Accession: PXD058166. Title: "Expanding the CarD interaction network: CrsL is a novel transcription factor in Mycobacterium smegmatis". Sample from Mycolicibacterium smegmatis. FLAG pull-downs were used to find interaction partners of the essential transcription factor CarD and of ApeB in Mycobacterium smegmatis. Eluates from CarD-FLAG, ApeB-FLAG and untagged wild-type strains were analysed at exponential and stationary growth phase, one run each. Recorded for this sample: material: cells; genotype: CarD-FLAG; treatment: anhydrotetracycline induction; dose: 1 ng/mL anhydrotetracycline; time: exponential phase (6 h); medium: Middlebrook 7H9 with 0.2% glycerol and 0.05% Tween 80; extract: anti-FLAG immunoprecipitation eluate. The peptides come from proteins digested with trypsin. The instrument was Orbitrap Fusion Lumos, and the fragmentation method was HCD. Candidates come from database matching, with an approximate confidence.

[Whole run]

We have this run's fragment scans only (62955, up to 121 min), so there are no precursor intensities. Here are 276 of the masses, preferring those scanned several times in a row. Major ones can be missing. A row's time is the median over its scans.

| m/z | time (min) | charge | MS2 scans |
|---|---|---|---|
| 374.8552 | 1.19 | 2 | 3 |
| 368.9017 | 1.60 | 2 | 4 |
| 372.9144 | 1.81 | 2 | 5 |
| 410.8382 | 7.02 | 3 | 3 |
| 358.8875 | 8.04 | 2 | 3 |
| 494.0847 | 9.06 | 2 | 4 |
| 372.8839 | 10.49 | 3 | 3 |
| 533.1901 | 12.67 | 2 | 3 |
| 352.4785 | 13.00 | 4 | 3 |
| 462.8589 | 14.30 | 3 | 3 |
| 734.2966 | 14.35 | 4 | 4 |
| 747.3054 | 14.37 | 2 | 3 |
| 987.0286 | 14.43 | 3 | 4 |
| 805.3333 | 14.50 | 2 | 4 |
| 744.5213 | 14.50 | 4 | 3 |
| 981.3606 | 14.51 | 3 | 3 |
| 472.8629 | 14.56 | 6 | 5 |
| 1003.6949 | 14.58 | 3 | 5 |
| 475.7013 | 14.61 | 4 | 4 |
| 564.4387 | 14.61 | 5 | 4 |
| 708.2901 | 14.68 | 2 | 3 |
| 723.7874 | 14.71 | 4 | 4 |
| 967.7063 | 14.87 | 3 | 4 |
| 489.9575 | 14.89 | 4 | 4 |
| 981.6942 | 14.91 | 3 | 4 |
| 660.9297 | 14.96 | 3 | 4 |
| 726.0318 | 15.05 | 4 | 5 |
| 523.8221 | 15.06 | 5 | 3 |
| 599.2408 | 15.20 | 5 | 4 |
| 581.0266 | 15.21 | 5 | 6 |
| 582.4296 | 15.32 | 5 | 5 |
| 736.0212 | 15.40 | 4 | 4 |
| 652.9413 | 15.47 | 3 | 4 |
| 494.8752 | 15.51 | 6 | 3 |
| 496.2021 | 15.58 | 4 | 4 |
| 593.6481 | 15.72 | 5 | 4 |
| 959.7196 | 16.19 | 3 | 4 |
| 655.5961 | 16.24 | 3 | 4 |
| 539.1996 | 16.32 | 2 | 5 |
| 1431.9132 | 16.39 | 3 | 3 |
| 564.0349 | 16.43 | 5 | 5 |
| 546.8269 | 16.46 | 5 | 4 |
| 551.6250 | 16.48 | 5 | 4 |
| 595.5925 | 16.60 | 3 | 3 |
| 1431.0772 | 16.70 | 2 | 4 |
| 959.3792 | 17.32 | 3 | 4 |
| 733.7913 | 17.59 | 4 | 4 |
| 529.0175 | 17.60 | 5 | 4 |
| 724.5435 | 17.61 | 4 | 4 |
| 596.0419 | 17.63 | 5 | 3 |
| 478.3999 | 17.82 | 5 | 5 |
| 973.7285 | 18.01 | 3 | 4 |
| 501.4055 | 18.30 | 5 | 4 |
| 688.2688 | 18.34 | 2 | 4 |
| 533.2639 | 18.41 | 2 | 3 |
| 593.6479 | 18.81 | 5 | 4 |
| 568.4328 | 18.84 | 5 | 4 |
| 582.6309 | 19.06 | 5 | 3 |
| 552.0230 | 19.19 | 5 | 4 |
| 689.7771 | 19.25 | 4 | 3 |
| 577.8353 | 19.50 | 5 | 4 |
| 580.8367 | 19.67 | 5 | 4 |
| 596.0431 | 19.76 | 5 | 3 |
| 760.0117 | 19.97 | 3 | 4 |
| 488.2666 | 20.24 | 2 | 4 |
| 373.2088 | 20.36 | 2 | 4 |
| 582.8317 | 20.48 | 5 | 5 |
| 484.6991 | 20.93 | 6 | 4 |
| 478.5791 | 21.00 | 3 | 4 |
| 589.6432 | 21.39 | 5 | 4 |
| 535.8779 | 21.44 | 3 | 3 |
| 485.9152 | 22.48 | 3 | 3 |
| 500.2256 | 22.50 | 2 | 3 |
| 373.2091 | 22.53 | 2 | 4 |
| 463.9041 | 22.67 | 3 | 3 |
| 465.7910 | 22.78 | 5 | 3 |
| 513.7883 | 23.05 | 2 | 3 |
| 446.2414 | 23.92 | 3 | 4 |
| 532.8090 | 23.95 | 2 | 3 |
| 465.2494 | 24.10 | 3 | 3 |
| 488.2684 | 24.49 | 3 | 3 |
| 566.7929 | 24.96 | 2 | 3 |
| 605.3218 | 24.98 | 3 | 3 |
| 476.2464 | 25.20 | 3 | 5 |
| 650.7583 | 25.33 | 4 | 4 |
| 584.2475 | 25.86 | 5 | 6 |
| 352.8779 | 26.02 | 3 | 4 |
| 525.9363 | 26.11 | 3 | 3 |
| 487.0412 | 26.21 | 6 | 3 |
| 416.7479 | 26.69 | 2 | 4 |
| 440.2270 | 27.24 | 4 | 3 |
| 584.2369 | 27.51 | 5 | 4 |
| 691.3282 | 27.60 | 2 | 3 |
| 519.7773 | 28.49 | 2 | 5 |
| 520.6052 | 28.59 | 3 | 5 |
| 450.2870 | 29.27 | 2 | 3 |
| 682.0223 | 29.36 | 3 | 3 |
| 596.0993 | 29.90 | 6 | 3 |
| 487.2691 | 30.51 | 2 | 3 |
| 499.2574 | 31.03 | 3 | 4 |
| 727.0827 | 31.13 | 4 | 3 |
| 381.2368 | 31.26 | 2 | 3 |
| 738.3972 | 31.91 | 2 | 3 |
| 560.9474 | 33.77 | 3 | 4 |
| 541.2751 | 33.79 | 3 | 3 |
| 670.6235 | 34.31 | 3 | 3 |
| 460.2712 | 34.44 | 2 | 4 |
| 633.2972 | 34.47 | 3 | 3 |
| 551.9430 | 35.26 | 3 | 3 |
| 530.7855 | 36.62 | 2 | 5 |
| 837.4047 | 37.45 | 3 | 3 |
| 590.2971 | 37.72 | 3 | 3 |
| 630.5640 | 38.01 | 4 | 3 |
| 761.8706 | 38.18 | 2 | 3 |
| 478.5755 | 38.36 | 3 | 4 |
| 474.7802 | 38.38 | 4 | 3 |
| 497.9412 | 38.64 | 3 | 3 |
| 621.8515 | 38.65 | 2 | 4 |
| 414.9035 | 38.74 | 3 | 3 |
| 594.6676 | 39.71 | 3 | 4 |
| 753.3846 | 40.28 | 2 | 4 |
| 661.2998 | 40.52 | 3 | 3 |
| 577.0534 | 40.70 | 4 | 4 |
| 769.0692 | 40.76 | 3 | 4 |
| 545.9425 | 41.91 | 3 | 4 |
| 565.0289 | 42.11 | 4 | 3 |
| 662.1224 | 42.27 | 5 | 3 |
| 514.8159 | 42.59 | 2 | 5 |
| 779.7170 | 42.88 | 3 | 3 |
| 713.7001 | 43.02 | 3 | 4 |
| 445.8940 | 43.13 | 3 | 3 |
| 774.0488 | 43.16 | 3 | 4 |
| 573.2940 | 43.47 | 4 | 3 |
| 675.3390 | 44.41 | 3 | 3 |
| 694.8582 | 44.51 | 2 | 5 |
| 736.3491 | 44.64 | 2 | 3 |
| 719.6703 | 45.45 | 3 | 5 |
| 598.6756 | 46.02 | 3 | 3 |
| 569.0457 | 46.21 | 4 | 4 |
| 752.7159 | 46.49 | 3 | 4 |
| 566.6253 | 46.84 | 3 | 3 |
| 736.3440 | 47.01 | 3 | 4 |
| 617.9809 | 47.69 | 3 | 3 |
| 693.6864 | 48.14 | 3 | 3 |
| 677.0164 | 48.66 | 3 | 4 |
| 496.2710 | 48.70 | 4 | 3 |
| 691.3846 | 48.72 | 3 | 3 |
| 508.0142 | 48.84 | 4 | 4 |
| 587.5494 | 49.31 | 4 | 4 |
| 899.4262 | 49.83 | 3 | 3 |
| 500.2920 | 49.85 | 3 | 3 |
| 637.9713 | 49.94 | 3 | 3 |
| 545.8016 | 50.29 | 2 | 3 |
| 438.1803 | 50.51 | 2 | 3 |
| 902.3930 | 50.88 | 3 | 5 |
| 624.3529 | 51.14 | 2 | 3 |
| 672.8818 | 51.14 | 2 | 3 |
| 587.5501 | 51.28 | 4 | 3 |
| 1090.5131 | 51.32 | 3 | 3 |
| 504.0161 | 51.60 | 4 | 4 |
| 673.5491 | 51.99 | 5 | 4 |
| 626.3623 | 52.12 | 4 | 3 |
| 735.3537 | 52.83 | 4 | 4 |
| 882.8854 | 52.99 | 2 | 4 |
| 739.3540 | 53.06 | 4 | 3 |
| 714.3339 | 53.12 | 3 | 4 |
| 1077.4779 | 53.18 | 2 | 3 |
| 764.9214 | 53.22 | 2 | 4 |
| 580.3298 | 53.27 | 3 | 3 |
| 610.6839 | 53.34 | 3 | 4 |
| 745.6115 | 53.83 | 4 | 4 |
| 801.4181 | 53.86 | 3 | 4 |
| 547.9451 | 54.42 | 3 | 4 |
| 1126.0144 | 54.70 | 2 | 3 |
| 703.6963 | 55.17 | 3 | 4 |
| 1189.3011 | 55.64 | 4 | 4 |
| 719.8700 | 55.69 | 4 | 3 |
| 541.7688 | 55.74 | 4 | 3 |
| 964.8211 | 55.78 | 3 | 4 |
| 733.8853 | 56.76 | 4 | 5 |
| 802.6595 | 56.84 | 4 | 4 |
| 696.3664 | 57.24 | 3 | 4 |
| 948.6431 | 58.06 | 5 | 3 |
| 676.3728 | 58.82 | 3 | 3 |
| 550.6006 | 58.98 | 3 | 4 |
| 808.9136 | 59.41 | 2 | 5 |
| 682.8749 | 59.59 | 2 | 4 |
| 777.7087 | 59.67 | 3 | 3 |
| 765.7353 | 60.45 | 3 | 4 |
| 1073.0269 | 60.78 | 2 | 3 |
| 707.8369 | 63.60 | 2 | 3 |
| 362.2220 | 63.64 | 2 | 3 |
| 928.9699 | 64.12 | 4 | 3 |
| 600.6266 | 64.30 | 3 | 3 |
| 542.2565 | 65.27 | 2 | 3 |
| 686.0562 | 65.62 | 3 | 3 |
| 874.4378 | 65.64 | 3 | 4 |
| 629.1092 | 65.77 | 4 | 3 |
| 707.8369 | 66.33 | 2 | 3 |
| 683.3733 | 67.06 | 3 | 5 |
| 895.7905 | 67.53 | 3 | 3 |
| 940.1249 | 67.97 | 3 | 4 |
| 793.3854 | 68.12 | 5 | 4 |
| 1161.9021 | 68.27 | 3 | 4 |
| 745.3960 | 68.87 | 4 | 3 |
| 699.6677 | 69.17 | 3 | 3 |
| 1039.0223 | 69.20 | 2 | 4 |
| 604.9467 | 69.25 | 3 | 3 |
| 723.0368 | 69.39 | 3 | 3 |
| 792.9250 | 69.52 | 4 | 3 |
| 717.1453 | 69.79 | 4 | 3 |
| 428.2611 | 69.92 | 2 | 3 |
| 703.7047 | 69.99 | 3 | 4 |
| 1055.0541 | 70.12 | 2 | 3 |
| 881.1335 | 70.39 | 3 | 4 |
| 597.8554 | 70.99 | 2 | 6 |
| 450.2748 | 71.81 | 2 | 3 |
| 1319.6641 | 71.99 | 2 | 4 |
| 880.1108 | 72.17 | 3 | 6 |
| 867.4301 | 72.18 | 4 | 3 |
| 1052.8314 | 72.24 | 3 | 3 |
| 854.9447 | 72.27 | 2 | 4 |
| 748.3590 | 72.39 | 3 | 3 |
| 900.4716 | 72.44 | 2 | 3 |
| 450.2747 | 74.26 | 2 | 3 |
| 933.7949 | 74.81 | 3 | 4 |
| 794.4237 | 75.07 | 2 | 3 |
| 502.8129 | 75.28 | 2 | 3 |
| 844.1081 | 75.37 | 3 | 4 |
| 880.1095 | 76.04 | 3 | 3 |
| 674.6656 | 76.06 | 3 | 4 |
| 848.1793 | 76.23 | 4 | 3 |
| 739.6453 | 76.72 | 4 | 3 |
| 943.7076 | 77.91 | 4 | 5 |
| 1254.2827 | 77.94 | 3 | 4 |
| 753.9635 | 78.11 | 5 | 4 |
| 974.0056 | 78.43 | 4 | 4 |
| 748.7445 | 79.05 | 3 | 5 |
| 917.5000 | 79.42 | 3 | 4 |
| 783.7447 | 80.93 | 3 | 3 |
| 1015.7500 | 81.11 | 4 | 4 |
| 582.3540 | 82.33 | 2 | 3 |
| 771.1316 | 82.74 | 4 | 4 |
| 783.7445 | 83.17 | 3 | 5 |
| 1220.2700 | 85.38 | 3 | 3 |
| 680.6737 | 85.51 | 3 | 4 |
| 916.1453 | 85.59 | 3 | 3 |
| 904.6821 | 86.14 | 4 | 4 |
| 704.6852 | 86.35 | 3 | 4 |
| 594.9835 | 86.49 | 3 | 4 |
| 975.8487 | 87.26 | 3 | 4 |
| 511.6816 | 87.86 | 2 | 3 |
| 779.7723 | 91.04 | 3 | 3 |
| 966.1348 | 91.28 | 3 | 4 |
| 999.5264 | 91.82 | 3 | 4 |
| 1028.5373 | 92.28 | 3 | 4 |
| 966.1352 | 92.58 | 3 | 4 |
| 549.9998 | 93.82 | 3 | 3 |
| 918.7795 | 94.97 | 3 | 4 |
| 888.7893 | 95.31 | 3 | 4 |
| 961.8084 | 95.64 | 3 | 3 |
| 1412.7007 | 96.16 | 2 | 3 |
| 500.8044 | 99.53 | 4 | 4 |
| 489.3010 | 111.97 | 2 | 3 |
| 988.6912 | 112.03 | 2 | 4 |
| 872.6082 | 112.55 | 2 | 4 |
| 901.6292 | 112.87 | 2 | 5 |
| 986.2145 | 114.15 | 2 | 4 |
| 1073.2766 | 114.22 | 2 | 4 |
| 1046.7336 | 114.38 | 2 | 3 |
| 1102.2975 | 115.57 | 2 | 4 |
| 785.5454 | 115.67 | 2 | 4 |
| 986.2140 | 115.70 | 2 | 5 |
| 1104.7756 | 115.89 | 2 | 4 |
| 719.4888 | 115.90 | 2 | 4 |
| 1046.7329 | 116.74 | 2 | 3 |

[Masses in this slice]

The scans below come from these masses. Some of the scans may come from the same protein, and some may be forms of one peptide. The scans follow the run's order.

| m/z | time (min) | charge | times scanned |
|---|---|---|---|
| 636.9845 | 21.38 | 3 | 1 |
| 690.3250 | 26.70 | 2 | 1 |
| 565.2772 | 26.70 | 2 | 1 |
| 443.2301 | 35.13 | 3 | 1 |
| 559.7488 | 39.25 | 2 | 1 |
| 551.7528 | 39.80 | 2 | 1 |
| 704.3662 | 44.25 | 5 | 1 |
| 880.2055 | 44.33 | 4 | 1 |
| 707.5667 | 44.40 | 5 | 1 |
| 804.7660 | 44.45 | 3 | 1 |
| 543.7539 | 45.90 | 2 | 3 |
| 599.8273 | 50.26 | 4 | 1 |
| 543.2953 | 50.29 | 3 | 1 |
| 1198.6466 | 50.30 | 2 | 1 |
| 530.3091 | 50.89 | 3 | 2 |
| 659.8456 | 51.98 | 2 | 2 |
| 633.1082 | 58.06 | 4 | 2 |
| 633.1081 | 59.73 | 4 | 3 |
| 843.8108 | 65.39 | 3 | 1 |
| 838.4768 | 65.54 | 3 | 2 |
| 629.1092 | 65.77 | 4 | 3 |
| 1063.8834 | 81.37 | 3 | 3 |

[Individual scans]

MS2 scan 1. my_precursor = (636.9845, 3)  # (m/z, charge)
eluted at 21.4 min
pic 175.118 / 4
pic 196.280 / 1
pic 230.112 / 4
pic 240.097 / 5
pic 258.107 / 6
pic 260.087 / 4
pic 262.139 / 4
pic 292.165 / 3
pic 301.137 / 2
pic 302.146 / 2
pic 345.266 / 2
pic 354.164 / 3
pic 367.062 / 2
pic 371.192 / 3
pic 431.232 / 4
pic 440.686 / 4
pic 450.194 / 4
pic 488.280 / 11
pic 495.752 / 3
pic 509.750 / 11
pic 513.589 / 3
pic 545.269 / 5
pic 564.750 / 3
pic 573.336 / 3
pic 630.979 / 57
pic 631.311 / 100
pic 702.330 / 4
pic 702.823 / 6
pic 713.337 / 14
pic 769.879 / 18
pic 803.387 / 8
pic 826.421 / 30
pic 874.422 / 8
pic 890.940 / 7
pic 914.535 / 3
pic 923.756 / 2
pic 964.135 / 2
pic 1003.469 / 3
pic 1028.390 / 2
Marked peaks:
175.12	y1
488.28	y4
803.39	y7
874.42	y8
1003.47	y9
713.34	y12²⁺
769.88	y13²⁺
513.59	y13³⁺
826.42	y14²⁺
890.94	y15²⁺
258.11	b2
371.19	b3
240.10	b2-H2O
354.16	b3-NH3
509.75	b8-NH3²⁺
545.27	b9-NH3²⁺
702.33	b12-H2O²⁺
702.82	b12-NH3²⁺
230.11	a2
630.98	prec-H2O³⁺
631.31	prec-NH3³⁺
Candidate: QEILERHEAEADAIER - 0.99

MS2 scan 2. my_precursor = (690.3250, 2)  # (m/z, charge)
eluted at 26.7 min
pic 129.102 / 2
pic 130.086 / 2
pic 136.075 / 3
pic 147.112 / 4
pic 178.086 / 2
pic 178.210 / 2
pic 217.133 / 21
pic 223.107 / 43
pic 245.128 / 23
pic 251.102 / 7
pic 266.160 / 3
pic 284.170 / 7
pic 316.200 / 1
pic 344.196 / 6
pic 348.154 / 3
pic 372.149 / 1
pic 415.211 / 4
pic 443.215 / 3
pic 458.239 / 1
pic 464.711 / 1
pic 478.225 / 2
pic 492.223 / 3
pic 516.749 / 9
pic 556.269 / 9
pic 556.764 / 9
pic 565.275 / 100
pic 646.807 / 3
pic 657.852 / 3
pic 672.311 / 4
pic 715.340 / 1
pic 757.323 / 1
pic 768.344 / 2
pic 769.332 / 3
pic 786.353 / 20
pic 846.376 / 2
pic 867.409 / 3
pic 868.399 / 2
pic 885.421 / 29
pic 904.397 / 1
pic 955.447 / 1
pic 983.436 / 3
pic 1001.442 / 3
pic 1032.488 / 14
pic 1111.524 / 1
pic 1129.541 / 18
Marked peaks:
147.11	y1
284.17	y2
415.21	y3
672.31	y5
786.35	y6
885.42	y7
443.22	y7²⁺
1032.49	y8
516.75	y8²⁺
1129.54	y9
565.28	y9²⁺
646.81	y10²⁺
251.10	b2
348.15	b3
129.10	y1-H2O
130.09	y1-NH3
266.16	y2-H2O
768.34	y6-H2O
769.33	y6-NH3
867.41	y7-H2O
868.40	y7-NH3
1111.52	y9-H2O
556.27	y9-H2O²⁺
556.76	y9-NH3²⁺
223.11	a2
217.13	int PF-CO
245.13	int PF
344.20	int PFV
372.15	int NEQ
458.24	int PFVN
715.34	int PFVNEQ
136.08	imm(Y)
Candidate: SYPFVNEQMHK - 0.99

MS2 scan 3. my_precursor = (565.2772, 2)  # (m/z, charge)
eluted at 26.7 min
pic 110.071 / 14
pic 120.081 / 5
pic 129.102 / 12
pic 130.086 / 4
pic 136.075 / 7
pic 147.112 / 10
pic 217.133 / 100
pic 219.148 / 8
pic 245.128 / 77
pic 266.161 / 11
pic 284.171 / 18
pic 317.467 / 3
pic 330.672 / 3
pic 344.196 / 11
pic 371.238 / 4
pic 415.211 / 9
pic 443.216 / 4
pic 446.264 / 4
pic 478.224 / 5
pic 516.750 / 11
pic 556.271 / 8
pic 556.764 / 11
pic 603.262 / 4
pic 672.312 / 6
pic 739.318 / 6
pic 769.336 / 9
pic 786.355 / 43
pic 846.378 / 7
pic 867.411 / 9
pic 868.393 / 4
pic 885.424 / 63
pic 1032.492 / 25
Compared with scan 2, the neutral mass is about 250.10 Da lighter. The peaks in common include scan 2's y2, y3, y5, y6, y7, y7²⁺, y8 and y8²⁺.
Marked peaks:
147.11	y1
284.17	y2
415.21	y3
672.31	y5
786.36	y6
885.42	y7
443.22	y7²⁺
1032.49	y8
516.75	y8²⁺
245.13	b2
344.20	b3
846.38	b7
129.10	y1-H2O
130.09	y1-NH3
266.16	y2-H2O
867.41	y7-H2O
868.39	y7-NH3
217.13	a2
556.27	prec-H2O²⁺
556.76	prec-NH3²⁺
110.07	imm(H)
120.08	imm(F)
Candidate: PFVNEQMHK - 0.99

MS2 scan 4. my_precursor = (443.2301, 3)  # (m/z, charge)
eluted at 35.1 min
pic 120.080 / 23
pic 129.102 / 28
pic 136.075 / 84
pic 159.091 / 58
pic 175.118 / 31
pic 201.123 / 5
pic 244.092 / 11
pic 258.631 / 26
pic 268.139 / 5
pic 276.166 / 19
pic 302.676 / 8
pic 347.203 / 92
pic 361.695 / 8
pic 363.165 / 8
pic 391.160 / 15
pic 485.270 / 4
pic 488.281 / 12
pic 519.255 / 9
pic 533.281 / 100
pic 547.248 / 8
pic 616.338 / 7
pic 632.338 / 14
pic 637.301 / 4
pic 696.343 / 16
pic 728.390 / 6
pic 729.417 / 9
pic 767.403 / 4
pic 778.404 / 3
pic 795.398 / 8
Marked peaks:
175.12	y1
276.17	y2
347.20	y3
533.28	y4
696.34	y5
485.27	b5
632.34	b6
795.40	b7
258.63	y4-NH3²⁺
767.40	a7
244.09	int DAG
391.16	int DAGF
120.08	imm(F)
136.08	imm(Y)
159.09	imm(W)
Candidate: LKDAGFYWATR - 0.99

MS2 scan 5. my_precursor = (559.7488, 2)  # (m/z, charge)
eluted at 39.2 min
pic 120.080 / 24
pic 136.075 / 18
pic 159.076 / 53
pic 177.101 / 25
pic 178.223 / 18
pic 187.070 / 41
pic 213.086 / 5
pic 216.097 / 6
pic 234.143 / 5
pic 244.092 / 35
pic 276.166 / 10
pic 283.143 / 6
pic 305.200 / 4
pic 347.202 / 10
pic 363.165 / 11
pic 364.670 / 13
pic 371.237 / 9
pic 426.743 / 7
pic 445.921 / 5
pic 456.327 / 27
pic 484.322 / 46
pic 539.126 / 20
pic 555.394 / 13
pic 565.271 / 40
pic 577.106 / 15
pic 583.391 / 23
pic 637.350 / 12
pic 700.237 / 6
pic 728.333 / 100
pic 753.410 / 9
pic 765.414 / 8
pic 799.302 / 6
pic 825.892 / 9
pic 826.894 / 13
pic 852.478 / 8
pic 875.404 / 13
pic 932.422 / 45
Marked peaks:
276.17	y2
347.20	y3
565.27	y4
728.33	y5
364.67	y5²⁺
875.40	y6
932.42	y7
187.07	b2
244.09	b3
159.08	a2
216.10	a3
120.08	imm(F)
136.08	imm(Y)
Candidate: DAGFYW(+31.99)ATR - 0.90

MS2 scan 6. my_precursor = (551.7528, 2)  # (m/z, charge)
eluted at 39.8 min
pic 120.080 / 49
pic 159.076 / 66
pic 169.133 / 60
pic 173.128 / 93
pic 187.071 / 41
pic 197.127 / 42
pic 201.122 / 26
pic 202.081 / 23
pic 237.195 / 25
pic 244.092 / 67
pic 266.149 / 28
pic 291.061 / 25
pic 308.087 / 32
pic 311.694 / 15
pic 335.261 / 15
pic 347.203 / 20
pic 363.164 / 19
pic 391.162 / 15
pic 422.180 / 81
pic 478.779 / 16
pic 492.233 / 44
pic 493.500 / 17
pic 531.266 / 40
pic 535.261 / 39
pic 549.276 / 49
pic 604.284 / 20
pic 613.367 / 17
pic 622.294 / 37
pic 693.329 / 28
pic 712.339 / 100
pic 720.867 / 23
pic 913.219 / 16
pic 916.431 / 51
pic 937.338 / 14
Compared with scan 5, this peptide measures about 15.99 Da lighter. Recurring here: scan 5's b2, b3 and y3. Shifted by that mass: scan 5's y4 to 549.28, y5 to 712.34, y7 to 916.43.
Marked peaks:
347.20	y3
549.28	y4
712.34	y5
916.43	y7
187.07	b2
244.09	b3
391.16	b4
531.27	y4-H2O
159.08	a2
363.16	a4
120.08	imm(F)
Candidate: DAGFYW(+15.99)ATR - 0.90

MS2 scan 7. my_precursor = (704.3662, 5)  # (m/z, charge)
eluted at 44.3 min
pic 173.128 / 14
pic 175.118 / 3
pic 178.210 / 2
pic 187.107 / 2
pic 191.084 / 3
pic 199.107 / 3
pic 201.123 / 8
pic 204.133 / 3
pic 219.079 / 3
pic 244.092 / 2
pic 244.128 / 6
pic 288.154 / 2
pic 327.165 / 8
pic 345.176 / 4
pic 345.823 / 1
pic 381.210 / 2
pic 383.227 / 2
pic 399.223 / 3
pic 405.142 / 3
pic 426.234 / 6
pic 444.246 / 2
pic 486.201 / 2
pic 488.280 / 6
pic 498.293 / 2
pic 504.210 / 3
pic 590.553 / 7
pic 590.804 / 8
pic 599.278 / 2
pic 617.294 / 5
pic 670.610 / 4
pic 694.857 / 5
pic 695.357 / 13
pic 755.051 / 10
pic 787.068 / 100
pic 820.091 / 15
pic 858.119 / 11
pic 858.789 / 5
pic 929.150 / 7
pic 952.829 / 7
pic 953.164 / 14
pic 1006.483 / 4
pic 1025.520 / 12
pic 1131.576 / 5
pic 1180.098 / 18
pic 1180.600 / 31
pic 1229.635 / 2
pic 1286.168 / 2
Marked peaks:
175.12	y1
488.28	y4
1131.58	y19²⁺
1180.10	y20²⁺
787.07	y20³⁺
1229.64	y21²⁺
820.09	y21³⁺
1286.17	y22²⁺
929.15	y24³⁺
952.83	y25³⁺
1025.52	y27³⁺
244.13	b3
345.18	b4
444.25	b5
327.17	b4-H2O
426.23	b5-H2O
173.13	int VT-CO
187.11	int VS
191.08	int SM-CO
201.12	int VT
219.08	int SM
288.15	int TVS
399.22	int ADVL
405.14	int SMAD
953.16	y25³⁺ iso1
1180.60	y20²⁺ iso1
Candidate: SGVTVSMADVLVPPQKQEILERHEAEADAIER - 0.90

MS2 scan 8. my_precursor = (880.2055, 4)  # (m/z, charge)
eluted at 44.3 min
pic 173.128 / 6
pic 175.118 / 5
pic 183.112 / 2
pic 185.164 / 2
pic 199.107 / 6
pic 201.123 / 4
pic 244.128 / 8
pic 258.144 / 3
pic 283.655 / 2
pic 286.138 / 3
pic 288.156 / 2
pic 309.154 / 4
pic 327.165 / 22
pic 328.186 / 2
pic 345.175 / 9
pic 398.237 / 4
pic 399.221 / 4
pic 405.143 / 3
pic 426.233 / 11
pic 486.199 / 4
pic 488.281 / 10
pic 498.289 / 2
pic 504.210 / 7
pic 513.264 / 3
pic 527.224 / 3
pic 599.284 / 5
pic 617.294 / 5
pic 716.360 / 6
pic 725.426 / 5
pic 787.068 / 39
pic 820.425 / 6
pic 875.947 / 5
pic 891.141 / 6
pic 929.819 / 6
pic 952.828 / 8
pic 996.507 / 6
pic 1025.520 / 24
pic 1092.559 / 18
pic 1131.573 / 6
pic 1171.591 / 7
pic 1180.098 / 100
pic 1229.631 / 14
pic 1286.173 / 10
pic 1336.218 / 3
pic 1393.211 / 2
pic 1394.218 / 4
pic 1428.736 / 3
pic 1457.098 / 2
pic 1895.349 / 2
Same neutral mass as scan 7, at another charge and at about the same time. The peaks in common include that scan's y4, y19²⁺, y20²⁺, y20³⁺, y21²⁺, y22²⁺, y25³⁺ and y27³⁺.
Marked peaks:
175.12	y1
488.28	y4
1131.57	y19²⁺
1180.10	y20²⁺
787.07	y20³⁺
1229.63	y21²⁺
1286.17	y22²⁺
1393.21	y24²⁺
1428.74	y25²⁺
952.83	y25³⁺
996.51	y26³⁺
1025.52	y27³⁺
244.13	b3
345.18	b4
1171.59	y20-NH3²⁺
327.17	b4-H2O
426.23	b5-H2O
513.26	b6-H2O
875.95	prec-NH3⁴⁺
173.13	int VT-CO
183.11	int VT-H2O
201.12	int VT
258.14	int GVT
286.14	int ADV
288.16	int TVS
328.19	int DVL
399.22	int ADVL
405.14	int SMAD
Candidate: SGVTVSMADVLVPPQKQEILERHEAEADAIER - 0.90

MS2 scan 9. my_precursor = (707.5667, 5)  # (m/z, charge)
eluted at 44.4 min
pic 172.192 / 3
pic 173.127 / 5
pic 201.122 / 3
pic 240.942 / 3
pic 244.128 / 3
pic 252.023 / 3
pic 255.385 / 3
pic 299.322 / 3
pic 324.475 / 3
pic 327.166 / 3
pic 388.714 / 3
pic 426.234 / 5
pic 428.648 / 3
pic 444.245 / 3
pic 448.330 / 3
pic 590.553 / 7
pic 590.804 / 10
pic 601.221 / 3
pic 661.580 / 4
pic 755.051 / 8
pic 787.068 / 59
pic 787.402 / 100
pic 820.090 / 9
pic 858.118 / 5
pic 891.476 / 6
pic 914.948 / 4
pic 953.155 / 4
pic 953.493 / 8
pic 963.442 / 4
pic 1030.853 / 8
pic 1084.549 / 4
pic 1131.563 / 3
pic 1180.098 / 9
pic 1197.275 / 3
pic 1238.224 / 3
Relative to scan 7, the neutral mass is about 16.00 Da heavier. The peaks in common include that scan's b3, b5, y19²⁺, y20²⁺, y20³⁺ and y21³⁺. Shifted by that mass, divided by the ion's charge: scan 7's y27³⁺ to 1030.85.
Marked peaks:
1131.56	y19²⁺
1180.10	y20²⁺
787.07	y20³⁺
820.09	y21³⁺
1030.85	y27³⁺
244.13	b3
444.25	b5
963.44	b10
327.17	b4-H2O
426.23	b5-H2O
787.40	y20³⁺ iso1
Candidate: SGVTVSM(+15.99)ADVLVPPQKQEILERHEAEADAIER - 0.60

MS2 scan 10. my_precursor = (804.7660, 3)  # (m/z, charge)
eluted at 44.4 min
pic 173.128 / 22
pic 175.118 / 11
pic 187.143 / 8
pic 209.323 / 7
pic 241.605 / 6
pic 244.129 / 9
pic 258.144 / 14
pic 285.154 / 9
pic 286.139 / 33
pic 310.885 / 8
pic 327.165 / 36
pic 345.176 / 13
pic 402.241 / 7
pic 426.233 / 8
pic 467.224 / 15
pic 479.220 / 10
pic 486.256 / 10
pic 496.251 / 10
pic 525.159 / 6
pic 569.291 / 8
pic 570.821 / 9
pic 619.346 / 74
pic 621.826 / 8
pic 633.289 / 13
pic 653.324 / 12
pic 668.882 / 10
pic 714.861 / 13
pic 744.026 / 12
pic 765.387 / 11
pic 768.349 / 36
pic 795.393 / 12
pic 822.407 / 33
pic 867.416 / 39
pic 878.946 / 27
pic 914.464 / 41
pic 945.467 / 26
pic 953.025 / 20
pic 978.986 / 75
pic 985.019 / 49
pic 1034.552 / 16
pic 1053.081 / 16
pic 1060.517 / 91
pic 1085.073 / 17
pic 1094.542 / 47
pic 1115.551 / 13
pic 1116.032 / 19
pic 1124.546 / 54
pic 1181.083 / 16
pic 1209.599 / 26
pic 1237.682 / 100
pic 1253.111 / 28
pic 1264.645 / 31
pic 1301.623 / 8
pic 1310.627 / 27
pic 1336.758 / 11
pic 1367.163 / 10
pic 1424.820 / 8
Against scan 8, this peptide measures about 1105.52 Da lighter. Recurring here: that scan's b3, b4 and y1.
Marked peaks:
175.12	y1
570.82	y9²⁺
1237.68	y10
619.35	y10²⁺
1336.76	y11
668.88	y11²⁺
985.02	y17²⁺
1034.55	y18²⁺
1085.07	y19²⁺
244.13	b3
345.18	b4
953.03	y17-CH4SO²⁺
1053.08	y19-CH4SO²⁺
327.17	b4-H2O
426.23	b5-H2O
258.14	int GVT
286.14	int ADV
Candidate: SGVTVSM(+15.99)ADVLVPPQKQEILER - 0.90

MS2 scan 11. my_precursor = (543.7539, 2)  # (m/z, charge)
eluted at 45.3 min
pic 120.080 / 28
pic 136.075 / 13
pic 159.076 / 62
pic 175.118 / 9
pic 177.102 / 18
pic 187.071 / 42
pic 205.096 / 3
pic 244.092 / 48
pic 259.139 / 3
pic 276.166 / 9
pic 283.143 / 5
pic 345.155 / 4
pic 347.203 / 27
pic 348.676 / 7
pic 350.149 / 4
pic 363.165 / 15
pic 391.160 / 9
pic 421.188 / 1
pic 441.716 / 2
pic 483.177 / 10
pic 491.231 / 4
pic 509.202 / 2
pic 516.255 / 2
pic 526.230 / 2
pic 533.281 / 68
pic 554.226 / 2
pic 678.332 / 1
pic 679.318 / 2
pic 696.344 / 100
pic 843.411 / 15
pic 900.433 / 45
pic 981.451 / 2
Against scan 6, this peptide measures about 16.00 Da lighter. The peaks in common include that scan's b2, b3, b4 and y3. Moved by the same mass: scan 6's y4 to 533.28, y5 to 696.34, y7 to 900.43.
Marked peaks:
175.12	y1
276.17	y2
347.20	y3
533.28	y4
696.34	y5
348.68	y5²⁺
843.41	y6
900.43	y7
187.07	b2
244.09	b3
391.16	b4
554.23	b5
259.14	y2-NH3
516.26	y4-NH3
678.33	y5-H2O
679.32	y5-NH3
441.72	y7-H2O²⁺
159.08	a2
363.17	a4
526.23	a5
177.10	int GF-CO
205.10	int GF
350.15	int YW
421.19	int YWA
120.08	imm(F)
136.08	imm(Y)
Candidate: DAGFYWATR - 0.99

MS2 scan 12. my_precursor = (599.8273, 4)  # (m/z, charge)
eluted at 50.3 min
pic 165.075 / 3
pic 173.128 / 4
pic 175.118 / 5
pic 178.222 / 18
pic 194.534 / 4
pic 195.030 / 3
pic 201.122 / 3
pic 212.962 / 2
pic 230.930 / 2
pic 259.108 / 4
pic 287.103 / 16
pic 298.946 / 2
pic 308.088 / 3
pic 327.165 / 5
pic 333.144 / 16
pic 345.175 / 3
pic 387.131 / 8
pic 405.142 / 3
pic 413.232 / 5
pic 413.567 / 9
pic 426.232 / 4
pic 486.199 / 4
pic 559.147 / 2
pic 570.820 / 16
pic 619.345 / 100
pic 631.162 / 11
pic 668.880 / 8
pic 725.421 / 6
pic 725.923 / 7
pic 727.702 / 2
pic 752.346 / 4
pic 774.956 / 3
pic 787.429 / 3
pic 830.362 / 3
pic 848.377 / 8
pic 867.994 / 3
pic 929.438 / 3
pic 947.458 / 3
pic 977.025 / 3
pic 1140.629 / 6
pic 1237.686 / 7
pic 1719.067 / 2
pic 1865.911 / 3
Compared with scan 10, the neutral mass is about 16.00 Da lighter. Recurring here: that scan's b4, y1, y9²⁺, y10, y10²⁺ and y11²⁺. Shifted by that mass, divided by the ion's charge: scan 10's y17²⁺ to 977.03.
Marked peaks:
175.12	y1
787.43	y6
1140.63	y9
570.82	y9²⁺
1237.69	y10
619.35	y10²⁺
413.23	y10³⁺
668.88	y11²⁺
725.42	y12²⁺
774.96	y13²⁺
867.99	y15²⁺
977.03	y17²⁺
345.18	b4
848.38	b9
327.17	b4-H2O
426.23	b5-H2O
830.36	b9-H2O
929.44	b10-H2O
173.13	int VT-CO
201.12	int VT
405.14	int SMAD
725.92	y12²⁺ iso1
Candidate: SGVTVSMADVLVPPQKQEILER - 0.90

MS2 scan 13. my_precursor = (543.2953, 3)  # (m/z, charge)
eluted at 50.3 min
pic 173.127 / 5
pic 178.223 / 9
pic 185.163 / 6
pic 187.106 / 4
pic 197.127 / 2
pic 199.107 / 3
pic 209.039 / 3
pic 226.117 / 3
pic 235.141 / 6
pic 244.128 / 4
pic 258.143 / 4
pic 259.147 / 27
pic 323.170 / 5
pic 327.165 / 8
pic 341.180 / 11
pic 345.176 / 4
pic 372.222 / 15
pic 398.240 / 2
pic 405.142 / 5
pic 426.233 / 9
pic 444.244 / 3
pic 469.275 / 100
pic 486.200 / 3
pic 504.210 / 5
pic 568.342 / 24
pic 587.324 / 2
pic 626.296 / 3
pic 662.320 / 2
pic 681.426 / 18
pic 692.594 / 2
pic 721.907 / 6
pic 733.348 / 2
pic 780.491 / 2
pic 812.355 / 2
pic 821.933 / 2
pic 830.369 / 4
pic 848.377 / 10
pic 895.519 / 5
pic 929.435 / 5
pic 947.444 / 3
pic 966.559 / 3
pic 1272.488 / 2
Compared with scan 12, the neutral mass is about 768.42 Da lighter. The peaks in common include that scan's b4 and b9. Moved by the same mass, divided by the ion's charge: that scan's y9 to 372.22 (y3 here), y10 to 469.28 (y4 here), y10²⁺ to 235.14 (y4²⁺ here).
Marked peaks:
372.22	y3
469.28	y4
235.14	y4²⁺
568.34	y5
681.43	y6
780.49	y7
895.52	y8
966.56	y9
244.13	b3
345.18	b4
444.24	b5
662.32	b7
733.35	b8
848.38	b9
947.44	b10
258.14	y2-NH3
226.12	b3-H2O
327.17	b4-H2O
426.23	b5-H2O
830.37	b9-H2O
929.44	b10-H2O
187.11	int VS
197.13	int VP
323.17	int PPQ
405.14	int SMAD
Candidate: SGVTVSMADVLVPPQK - 0.99

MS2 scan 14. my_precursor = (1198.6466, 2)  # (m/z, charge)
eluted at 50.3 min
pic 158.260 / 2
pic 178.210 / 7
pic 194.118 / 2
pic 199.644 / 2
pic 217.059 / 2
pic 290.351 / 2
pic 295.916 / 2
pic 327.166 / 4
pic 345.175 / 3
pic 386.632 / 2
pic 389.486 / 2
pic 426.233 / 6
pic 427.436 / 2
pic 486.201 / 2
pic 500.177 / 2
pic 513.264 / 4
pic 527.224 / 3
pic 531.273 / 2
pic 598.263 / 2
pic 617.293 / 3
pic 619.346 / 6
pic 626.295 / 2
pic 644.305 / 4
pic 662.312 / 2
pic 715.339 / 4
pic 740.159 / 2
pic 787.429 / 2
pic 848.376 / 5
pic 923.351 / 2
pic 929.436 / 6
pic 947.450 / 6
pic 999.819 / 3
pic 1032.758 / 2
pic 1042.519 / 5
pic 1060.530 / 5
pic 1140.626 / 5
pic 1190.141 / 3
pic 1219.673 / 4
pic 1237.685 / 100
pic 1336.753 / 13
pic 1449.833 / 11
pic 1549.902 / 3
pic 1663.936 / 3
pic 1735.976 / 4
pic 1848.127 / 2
The same neutral mass as scan 12, in a different charge state and at about the same time. The peaks in common include that scan's b4, b9, y6, y9 and y10.
Marked peaks:
787.43	y6
1140.63	y9
1237.69	y10
1336.75	y11
1449.83	y12
1663.94	y14
345.18	b4
531.27	b6
662.31	b7
848.38	b9
947.45	b10
1060.53	b11
1219.67	y10-H2O
327.17	b4-H2O
426.23	b5-H2O
513.26	b6-H2O
644.31	b7-H2O
715.34	b8-H2O
929.44	b10-H2O
1042.52	b11-H2O
1190.14	prec-NH3²⁺
Candidate: SGVTVSMADVLVPPQKQEILER - 0.90

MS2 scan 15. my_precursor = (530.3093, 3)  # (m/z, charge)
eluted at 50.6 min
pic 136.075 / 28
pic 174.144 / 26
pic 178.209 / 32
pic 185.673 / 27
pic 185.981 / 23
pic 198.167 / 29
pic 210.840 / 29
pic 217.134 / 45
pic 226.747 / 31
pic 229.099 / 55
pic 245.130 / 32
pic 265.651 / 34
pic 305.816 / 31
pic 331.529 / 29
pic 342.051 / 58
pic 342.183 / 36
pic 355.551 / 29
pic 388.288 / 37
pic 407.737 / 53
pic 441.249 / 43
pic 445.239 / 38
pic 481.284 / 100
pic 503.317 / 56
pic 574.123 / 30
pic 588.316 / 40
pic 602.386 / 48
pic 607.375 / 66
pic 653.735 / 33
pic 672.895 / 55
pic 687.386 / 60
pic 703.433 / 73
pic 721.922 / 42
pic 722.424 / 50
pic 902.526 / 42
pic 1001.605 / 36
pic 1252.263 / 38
Marked peaks:
388.29	y3
503.32	y4
602.39	y5
703.43	y6
902.53	y8
1001.61	y9
607.38	y11²⁺
672.90	y12²⁺
481.28	y13³⁺
245.13	b2
588.32	b5
687.39	b6
407.74	y7-NH3²⁺
217.13	a2
229.10	int PM
342.18	int PMI
441.25	int PMIV
Candidate: FPMIVVAQTVDKLK - 0.99

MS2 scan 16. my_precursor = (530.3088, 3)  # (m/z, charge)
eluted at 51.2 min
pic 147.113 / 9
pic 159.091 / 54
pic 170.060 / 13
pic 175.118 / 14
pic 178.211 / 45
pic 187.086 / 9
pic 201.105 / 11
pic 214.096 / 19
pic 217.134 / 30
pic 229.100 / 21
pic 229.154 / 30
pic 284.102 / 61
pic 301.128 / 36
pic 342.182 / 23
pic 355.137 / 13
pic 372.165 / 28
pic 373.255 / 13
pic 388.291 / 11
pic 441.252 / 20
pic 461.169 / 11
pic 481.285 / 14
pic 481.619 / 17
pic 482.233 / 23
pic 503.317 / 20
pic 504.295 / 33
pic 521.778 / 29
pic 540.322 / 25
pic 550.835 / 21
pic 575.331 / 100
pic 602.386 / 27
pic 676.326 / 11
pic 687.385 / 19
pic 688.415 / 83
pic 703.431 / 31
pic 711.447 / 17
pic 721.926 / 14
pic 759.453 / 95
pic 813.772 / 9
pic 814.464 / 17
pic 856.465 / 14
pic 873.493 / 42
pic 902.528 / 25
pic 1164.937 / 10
The same precursor as scan 15. The peaks in common include scan 15's b6, y3, y4, y5, y6, y8 and y13³⁺.
Marked peaks:
147.11	y1
388.29	y3
503.32	y4
602.39	y5
703.43	y6
902.53	y8
550.84	y10²⁺
481.29	y13³⁺
687.39	b6
814.46	y7-NH3
217.13	a2
481.62	y13³⁺ iso1
Candidate: FPMIVVAQTVDKLK - 0.99

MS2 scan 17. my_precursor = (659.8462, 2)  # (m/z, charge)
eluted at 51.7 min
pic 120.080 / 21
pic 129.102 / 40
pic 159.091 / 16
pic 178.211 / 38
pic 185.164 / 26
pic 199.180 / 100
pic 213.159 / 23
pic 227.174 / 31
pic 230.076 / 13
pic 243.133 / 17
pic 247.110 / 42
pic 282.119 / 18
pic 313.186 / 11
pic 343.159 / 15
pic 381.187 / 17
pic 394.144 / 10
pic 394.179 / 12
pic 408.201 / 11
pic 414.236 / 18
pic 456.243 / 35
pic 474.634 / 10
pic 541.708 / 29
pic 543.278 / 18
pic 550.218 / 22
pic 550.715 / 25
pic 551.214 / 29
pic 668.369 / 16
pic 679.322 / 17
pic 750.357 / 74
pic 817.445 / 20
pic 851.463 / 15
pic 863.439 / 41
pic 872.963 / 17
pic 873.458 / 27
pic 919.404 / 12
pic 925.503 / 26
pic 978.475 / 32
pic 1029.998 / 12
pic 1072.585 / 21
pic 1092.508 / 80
Marked peaks:
247.11	y2
394.18	y3
679.32	y5
750.36	y6
863.44	y7
978.48	y8
1092.51	y9
227.17	b2
456.24	b4
925.50	b8
199.18	a2
230.08	int ND
343.16	int IND
120.08	imm(F)
Candidate: IINDLAERFPM - 0.99

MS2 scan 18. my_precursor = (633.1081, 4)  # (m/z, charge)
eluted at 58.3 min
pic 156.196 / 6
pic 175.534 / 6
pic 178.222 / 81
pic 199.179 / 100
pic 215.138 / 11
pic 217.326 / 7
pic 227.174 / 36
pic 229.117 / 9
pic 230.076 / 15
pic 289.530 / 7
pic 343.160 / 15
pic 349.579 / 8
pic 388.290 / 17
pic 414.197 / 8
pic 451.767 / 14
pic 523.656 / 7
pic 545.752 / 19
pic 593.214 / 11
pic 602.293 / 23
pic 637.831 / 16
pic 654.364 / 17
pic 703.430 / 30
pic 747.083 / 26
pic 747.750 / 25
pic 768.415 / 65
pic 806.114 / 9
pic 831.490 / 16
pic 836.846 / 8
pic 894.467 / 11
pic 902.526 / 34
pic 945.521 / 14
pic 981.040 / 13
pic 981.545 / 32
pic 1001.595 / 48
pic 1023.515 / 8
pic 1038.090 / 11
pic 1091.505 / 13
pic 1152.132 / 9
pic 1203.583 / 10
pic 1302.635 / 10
Relative to scan 15, the neutral mass is about 940.50 Da heavier. Shared peaks include scan 15's y3, y6, y8 and y9.
Marked peaks:
388.29	y3
703.43	y6
831.49	y7
902.53	y8
451.77	y8²⁺
1001.60	y9
945.52	y16²⁺
981.04	y17²⁺
654.36	y17³⁺
768.42	y20³⁺
806.11	y21³⁺
227.17	b2
199.18	a2
229.12	int DL
230.08	int ND
343.16	int IND
414.20	int NDLA
Candidate: IINDLAERFPM(+15.99)IVVAQTVDKLK - 0.90

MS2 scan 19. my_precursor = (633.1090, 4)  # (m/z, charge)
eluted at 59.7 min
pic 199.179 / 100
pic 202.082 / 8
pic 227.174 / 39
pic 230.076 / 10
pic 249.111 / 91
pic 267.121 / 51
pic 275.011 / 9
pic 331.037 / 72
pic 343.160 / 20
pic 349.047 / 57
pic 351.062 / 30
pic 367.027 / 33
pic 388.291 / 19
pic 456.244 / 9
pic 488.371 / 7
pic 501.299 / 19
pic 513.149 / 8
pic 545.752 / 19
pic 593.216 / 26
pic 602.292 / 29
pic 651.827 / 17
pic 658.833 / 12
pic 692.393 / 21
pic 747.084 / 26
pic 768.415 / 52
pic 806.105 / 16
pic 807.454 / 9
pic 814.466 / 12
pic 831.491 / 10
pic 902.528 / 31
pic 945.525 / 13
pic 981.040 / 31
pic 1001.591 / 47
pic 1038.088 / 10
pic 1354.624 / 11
The same precursor as scan 18. Shared peaks include scan 18's y3, y7, y8, y9, y16²⁺, y17²⁺, y20³⁺ and y21³⁺.
Marked peaks:
388.29	y3
831.49	y7
902.53	y8
1001.59	y9
501.30	y9²⁺
945.53	y16²⁺
981.04	y17²⁺
768.42	y20³⁺
806.11	y21³⁺
227.17	b2
456.24	b4
658.83	b11²⁺
814.47	y7-NH3
199.18	a2
202.08	int ND-CO
230.08	int ND
343.16	int IND
Candidate: IINDLAERFPM(+15.99)IVVAQTVDKLK - 0.90

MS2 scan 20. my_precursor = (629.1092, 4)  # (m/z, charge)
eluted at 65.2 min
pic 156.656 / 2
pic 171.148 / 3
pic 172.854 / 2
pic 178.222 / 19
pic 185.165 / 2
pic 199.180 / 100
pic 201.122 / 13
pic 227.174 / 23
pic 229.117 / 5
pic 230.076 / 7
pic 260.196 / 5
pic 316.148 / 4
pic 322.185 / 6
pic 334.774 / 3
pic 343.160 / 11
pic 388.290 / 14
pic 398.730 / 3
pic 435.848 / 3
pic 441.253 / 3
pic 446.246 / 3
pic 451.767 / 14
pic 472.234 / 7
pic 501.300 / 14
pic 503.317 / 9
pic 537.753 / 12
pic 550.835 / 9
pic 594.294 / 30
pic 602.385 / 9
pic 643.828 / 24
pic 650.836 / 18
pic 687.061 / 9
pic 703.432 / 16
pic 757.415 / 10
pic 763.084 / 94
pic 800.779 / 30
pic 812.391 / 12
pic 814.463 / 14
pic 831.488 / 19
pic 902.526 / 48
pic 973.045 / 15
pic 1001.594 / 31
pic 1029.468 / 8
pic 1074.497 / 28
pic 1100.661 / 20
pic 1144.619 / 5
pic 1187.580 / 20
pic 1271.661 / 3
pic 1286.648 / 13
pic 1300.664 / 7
Against scan 18, the neutral mass is about 16.00 Da lighter. Shared peaks include that scan's b2, y3, y6, y7, y8, y8²⁺ and y9. Moved by the same mass, divided by the ion's charge: that scan's y17²⁺ to 973.05, y20³⁺ to 763.08, y21³⁺ to 800.78.
Marked peaks:
260.20	y2
388.29	y3
503.32	y4
602.39	y5
703.43	y6
831.49	y7
902.53	y8
451.77	y8²⁺
1001.59	y9
501.30	y9²⁺
1100.66	y10
550.84	y10²⁺
973.05	y17²⁺
763.08	y20³⁺
800.78	y21³⁺
227.17	b2
1300.66	b11
650.84	b11²⁺
814.46	y7-NH3
199.18	a2
201.12	int TV
229.12	int DL
230.08	int ND
316.15	int TVD
343.16	int IND
441.25	int PMIV
Candidate: IINDLAERFPMIVVAQTVDKLK - 0.99

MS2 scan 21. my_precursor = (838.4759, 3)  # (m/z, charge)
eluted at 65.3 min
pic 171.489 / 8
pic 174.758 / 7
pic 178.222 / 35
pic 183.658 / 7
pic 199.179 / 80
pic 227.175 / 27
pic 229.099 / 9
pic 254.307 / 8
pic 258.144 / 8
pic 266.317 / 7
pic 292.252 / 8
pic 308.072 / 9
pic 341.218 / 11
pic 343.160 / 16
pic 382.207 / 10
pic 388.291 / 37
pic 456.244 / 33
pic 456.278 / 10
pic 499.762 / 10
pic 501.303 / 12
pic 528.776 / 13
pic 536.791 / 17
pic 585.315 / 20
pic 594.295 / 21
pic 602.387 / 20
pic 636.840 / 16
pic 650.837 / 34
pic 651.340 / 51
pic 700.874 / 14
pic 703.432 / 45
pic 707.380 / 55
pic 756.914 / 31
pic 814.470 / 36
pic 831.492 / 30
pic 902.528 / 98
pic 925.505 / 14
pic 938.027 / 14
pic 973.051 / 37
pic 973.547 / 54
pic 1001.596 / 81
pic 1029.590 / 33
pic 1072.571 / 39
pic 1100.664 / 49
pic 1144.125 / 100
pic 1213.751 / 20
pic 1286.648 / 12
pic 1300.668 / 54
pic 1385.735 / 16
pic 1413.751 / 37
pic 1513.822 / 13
Same neutral mass as scan 20, in a different charge state and at about the same time. Recurring here: scan 20's y5, y6, y7, y8, y9, y9²⁺, y10 and y17²⁺.
Marked peaks:
388.29	y3
602.39	y5
703.43	y6
831.49	y7
902.53	y8
1001.60	y9
501.30	y9²⁺
1100.66	y10
1213.75	y11
973.05	y17²⁺
1029.59	y18²⁺
1144.13	y20²⁺
227.18	b2
341.22	b3
456.24	b4
925.51	b8
1072.57	b9
536.79	b9²⁺
585.32	b10²⁺
1300.67	b11
650.84	b11²⁺
1413.75	b12
707.38	b12²⁺
756.91	b13²⁺
814.47	y7-NH3
199.18	a2
229.10	int PM
343.16	int IND
456.28	int VDKL
651.34	b11²⁺ iso1
973.55	y17²⁺ iso1
Candidate: IINDLAERFPMIVVAQTVDKLK - 0.99

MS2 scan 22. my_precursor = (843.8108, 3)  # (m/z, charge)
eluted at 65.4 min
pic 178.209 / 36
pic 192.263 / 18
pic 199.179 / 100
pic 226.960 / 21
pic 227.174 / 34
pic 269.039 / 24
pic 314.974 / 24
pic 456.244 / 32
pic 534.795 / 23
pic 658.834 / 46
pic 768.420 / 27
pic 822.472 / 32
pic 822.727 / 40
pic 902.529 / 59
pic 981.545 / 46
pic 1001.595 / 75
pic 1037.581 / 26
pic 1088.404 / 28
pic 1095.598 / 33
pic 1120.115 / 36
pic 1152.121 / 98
The same neutral mass as scan 19, in a different charge state, but 6 min later. The peaks in common include that scan's b2, b4, b11²⁺, y8, y9 and y20³⁺.
Marked peaks:
902.53	y8
1001.60	y9
1037.58	y18²⁺
1152.12	y20²⁺
768.42	y20³⁺
227.17	b2
456.24	b4
658.83	b11²⁺
1120.12	y20-CH4SO²⁺
199.18	a2
822.47	prec-CH4SO³⁺
Candidate: IINDLAERFPM(+15.99)IVVAQTVDKLK - 0.60

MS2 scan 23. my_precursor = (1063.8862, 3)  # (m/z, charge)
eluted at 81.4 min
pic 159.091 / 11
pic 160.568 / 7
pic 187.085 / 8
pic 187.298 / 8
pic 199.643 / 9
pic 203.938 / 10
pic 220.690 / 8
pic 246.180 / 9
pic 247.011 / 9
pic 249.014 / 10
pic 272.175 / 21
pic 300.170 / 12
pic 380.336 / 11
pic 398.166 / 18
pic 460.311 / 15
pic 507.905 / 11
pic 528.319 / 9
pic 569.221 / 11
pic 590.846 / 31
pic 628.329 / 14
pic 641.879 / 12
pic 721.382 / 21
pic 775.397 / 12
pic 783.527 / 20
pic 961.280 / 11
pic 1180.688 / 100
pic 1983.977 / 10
Marked peaks:
246.18	y2
460.31	y4
783.53	y7
1180.69	y11
590.85	y11²⁺
300.17	b2
272.18	a2
398.17	int PADN
569.22	int EEFY
159.09	imm(W)
Candidate: IWQDATEEVGKALEEFYPADNPIITIVK - 0.60

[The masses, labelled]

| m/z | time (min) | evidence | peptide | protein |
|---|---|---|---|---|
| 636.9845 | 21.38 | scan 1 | QEILERHEAEADAIER | rpoC |
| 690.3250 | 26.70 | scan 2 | SYPFVNEQMHK | rpoC |
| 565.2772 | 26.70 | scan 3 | PFVNEQMHK | rpoC |
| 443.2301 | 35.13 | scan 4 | LKDAGFYWATR | rpoC |
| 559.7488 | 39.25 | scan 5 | DAGFYW(+31.99)ATR | rpoC |
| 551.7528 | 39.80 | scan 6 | DAGFYW(+15.99)ATR | rpoC |
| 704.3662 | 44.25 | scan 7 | SGVTVSMADVLVPPQKQEILERHEAEADAIER | rpoC |
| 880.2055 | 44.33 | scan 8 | SGVTVSMADVLVPPQKQEILERHEAEADAIER | rpoC |
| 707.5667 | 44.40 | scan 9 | SGVTVSM(+15.99)ADVLVPPQKQEILERHEAEADAIER (uncertain) | rpoC, if the peptide is right |
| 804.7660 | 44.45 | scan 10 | SGVTVSM(+15.99)ADVLVPPQKQEILER | rpoC |
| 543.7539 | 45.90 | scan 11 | DAGFYWATR | rpoC |
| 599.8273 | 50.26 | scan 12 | SGVTVSMADVLVPPQKQEILER | rpoC |
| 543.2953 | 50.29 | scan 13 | SGVTVSMADVLVPPQK | rpoC |
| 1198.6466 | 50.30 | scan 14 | SGVTVSMADVLVPPQKQEILER | rpoC |
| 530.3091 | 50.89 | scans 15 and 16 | FPMIVVAQTVDKLK | rpoC |
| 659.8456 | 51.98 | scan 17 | IINDLAERFPM | rpoC |
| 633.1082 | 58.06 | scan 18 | IINDLAERFPM(+15.99)IVVAQTVDKLK | rpoC |
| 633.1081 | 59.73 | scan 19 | IINDLAERFPM(+15.99)IVVAQTVDKLK | rpoC |
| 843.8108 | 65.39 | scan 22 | IINDLAERFPM(+15.99)IVVAQTVDKLK (uncertain) | rpoC, if the peptide is right |
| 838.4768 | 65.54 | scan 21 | IINDLAERFPMIVVAQTVDKLK | rpoC |
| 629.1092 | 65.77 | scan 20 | IINDLAERFPMIVVAQTVDKLK | rpoC |
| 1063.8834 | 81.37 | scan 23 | IWQDATEEVGKALEEFYPADNPIITIVK (uncertain) | rpoC, if the peptide is right |

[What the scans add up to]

- Scans 1, 2, 3, 4, 5, 6, 7, 8, 10, 11, 12, 13, 14, 15, 16, 17, 18, 19, 20 and 21: 11 peptides of DNA-directed RNA polymerase subunit beta' (rpoC, A0QS66). These scans cover residues 679-689 and 695-757 of its 1317 residues. Scans 9, 22 and 23 may belong here too.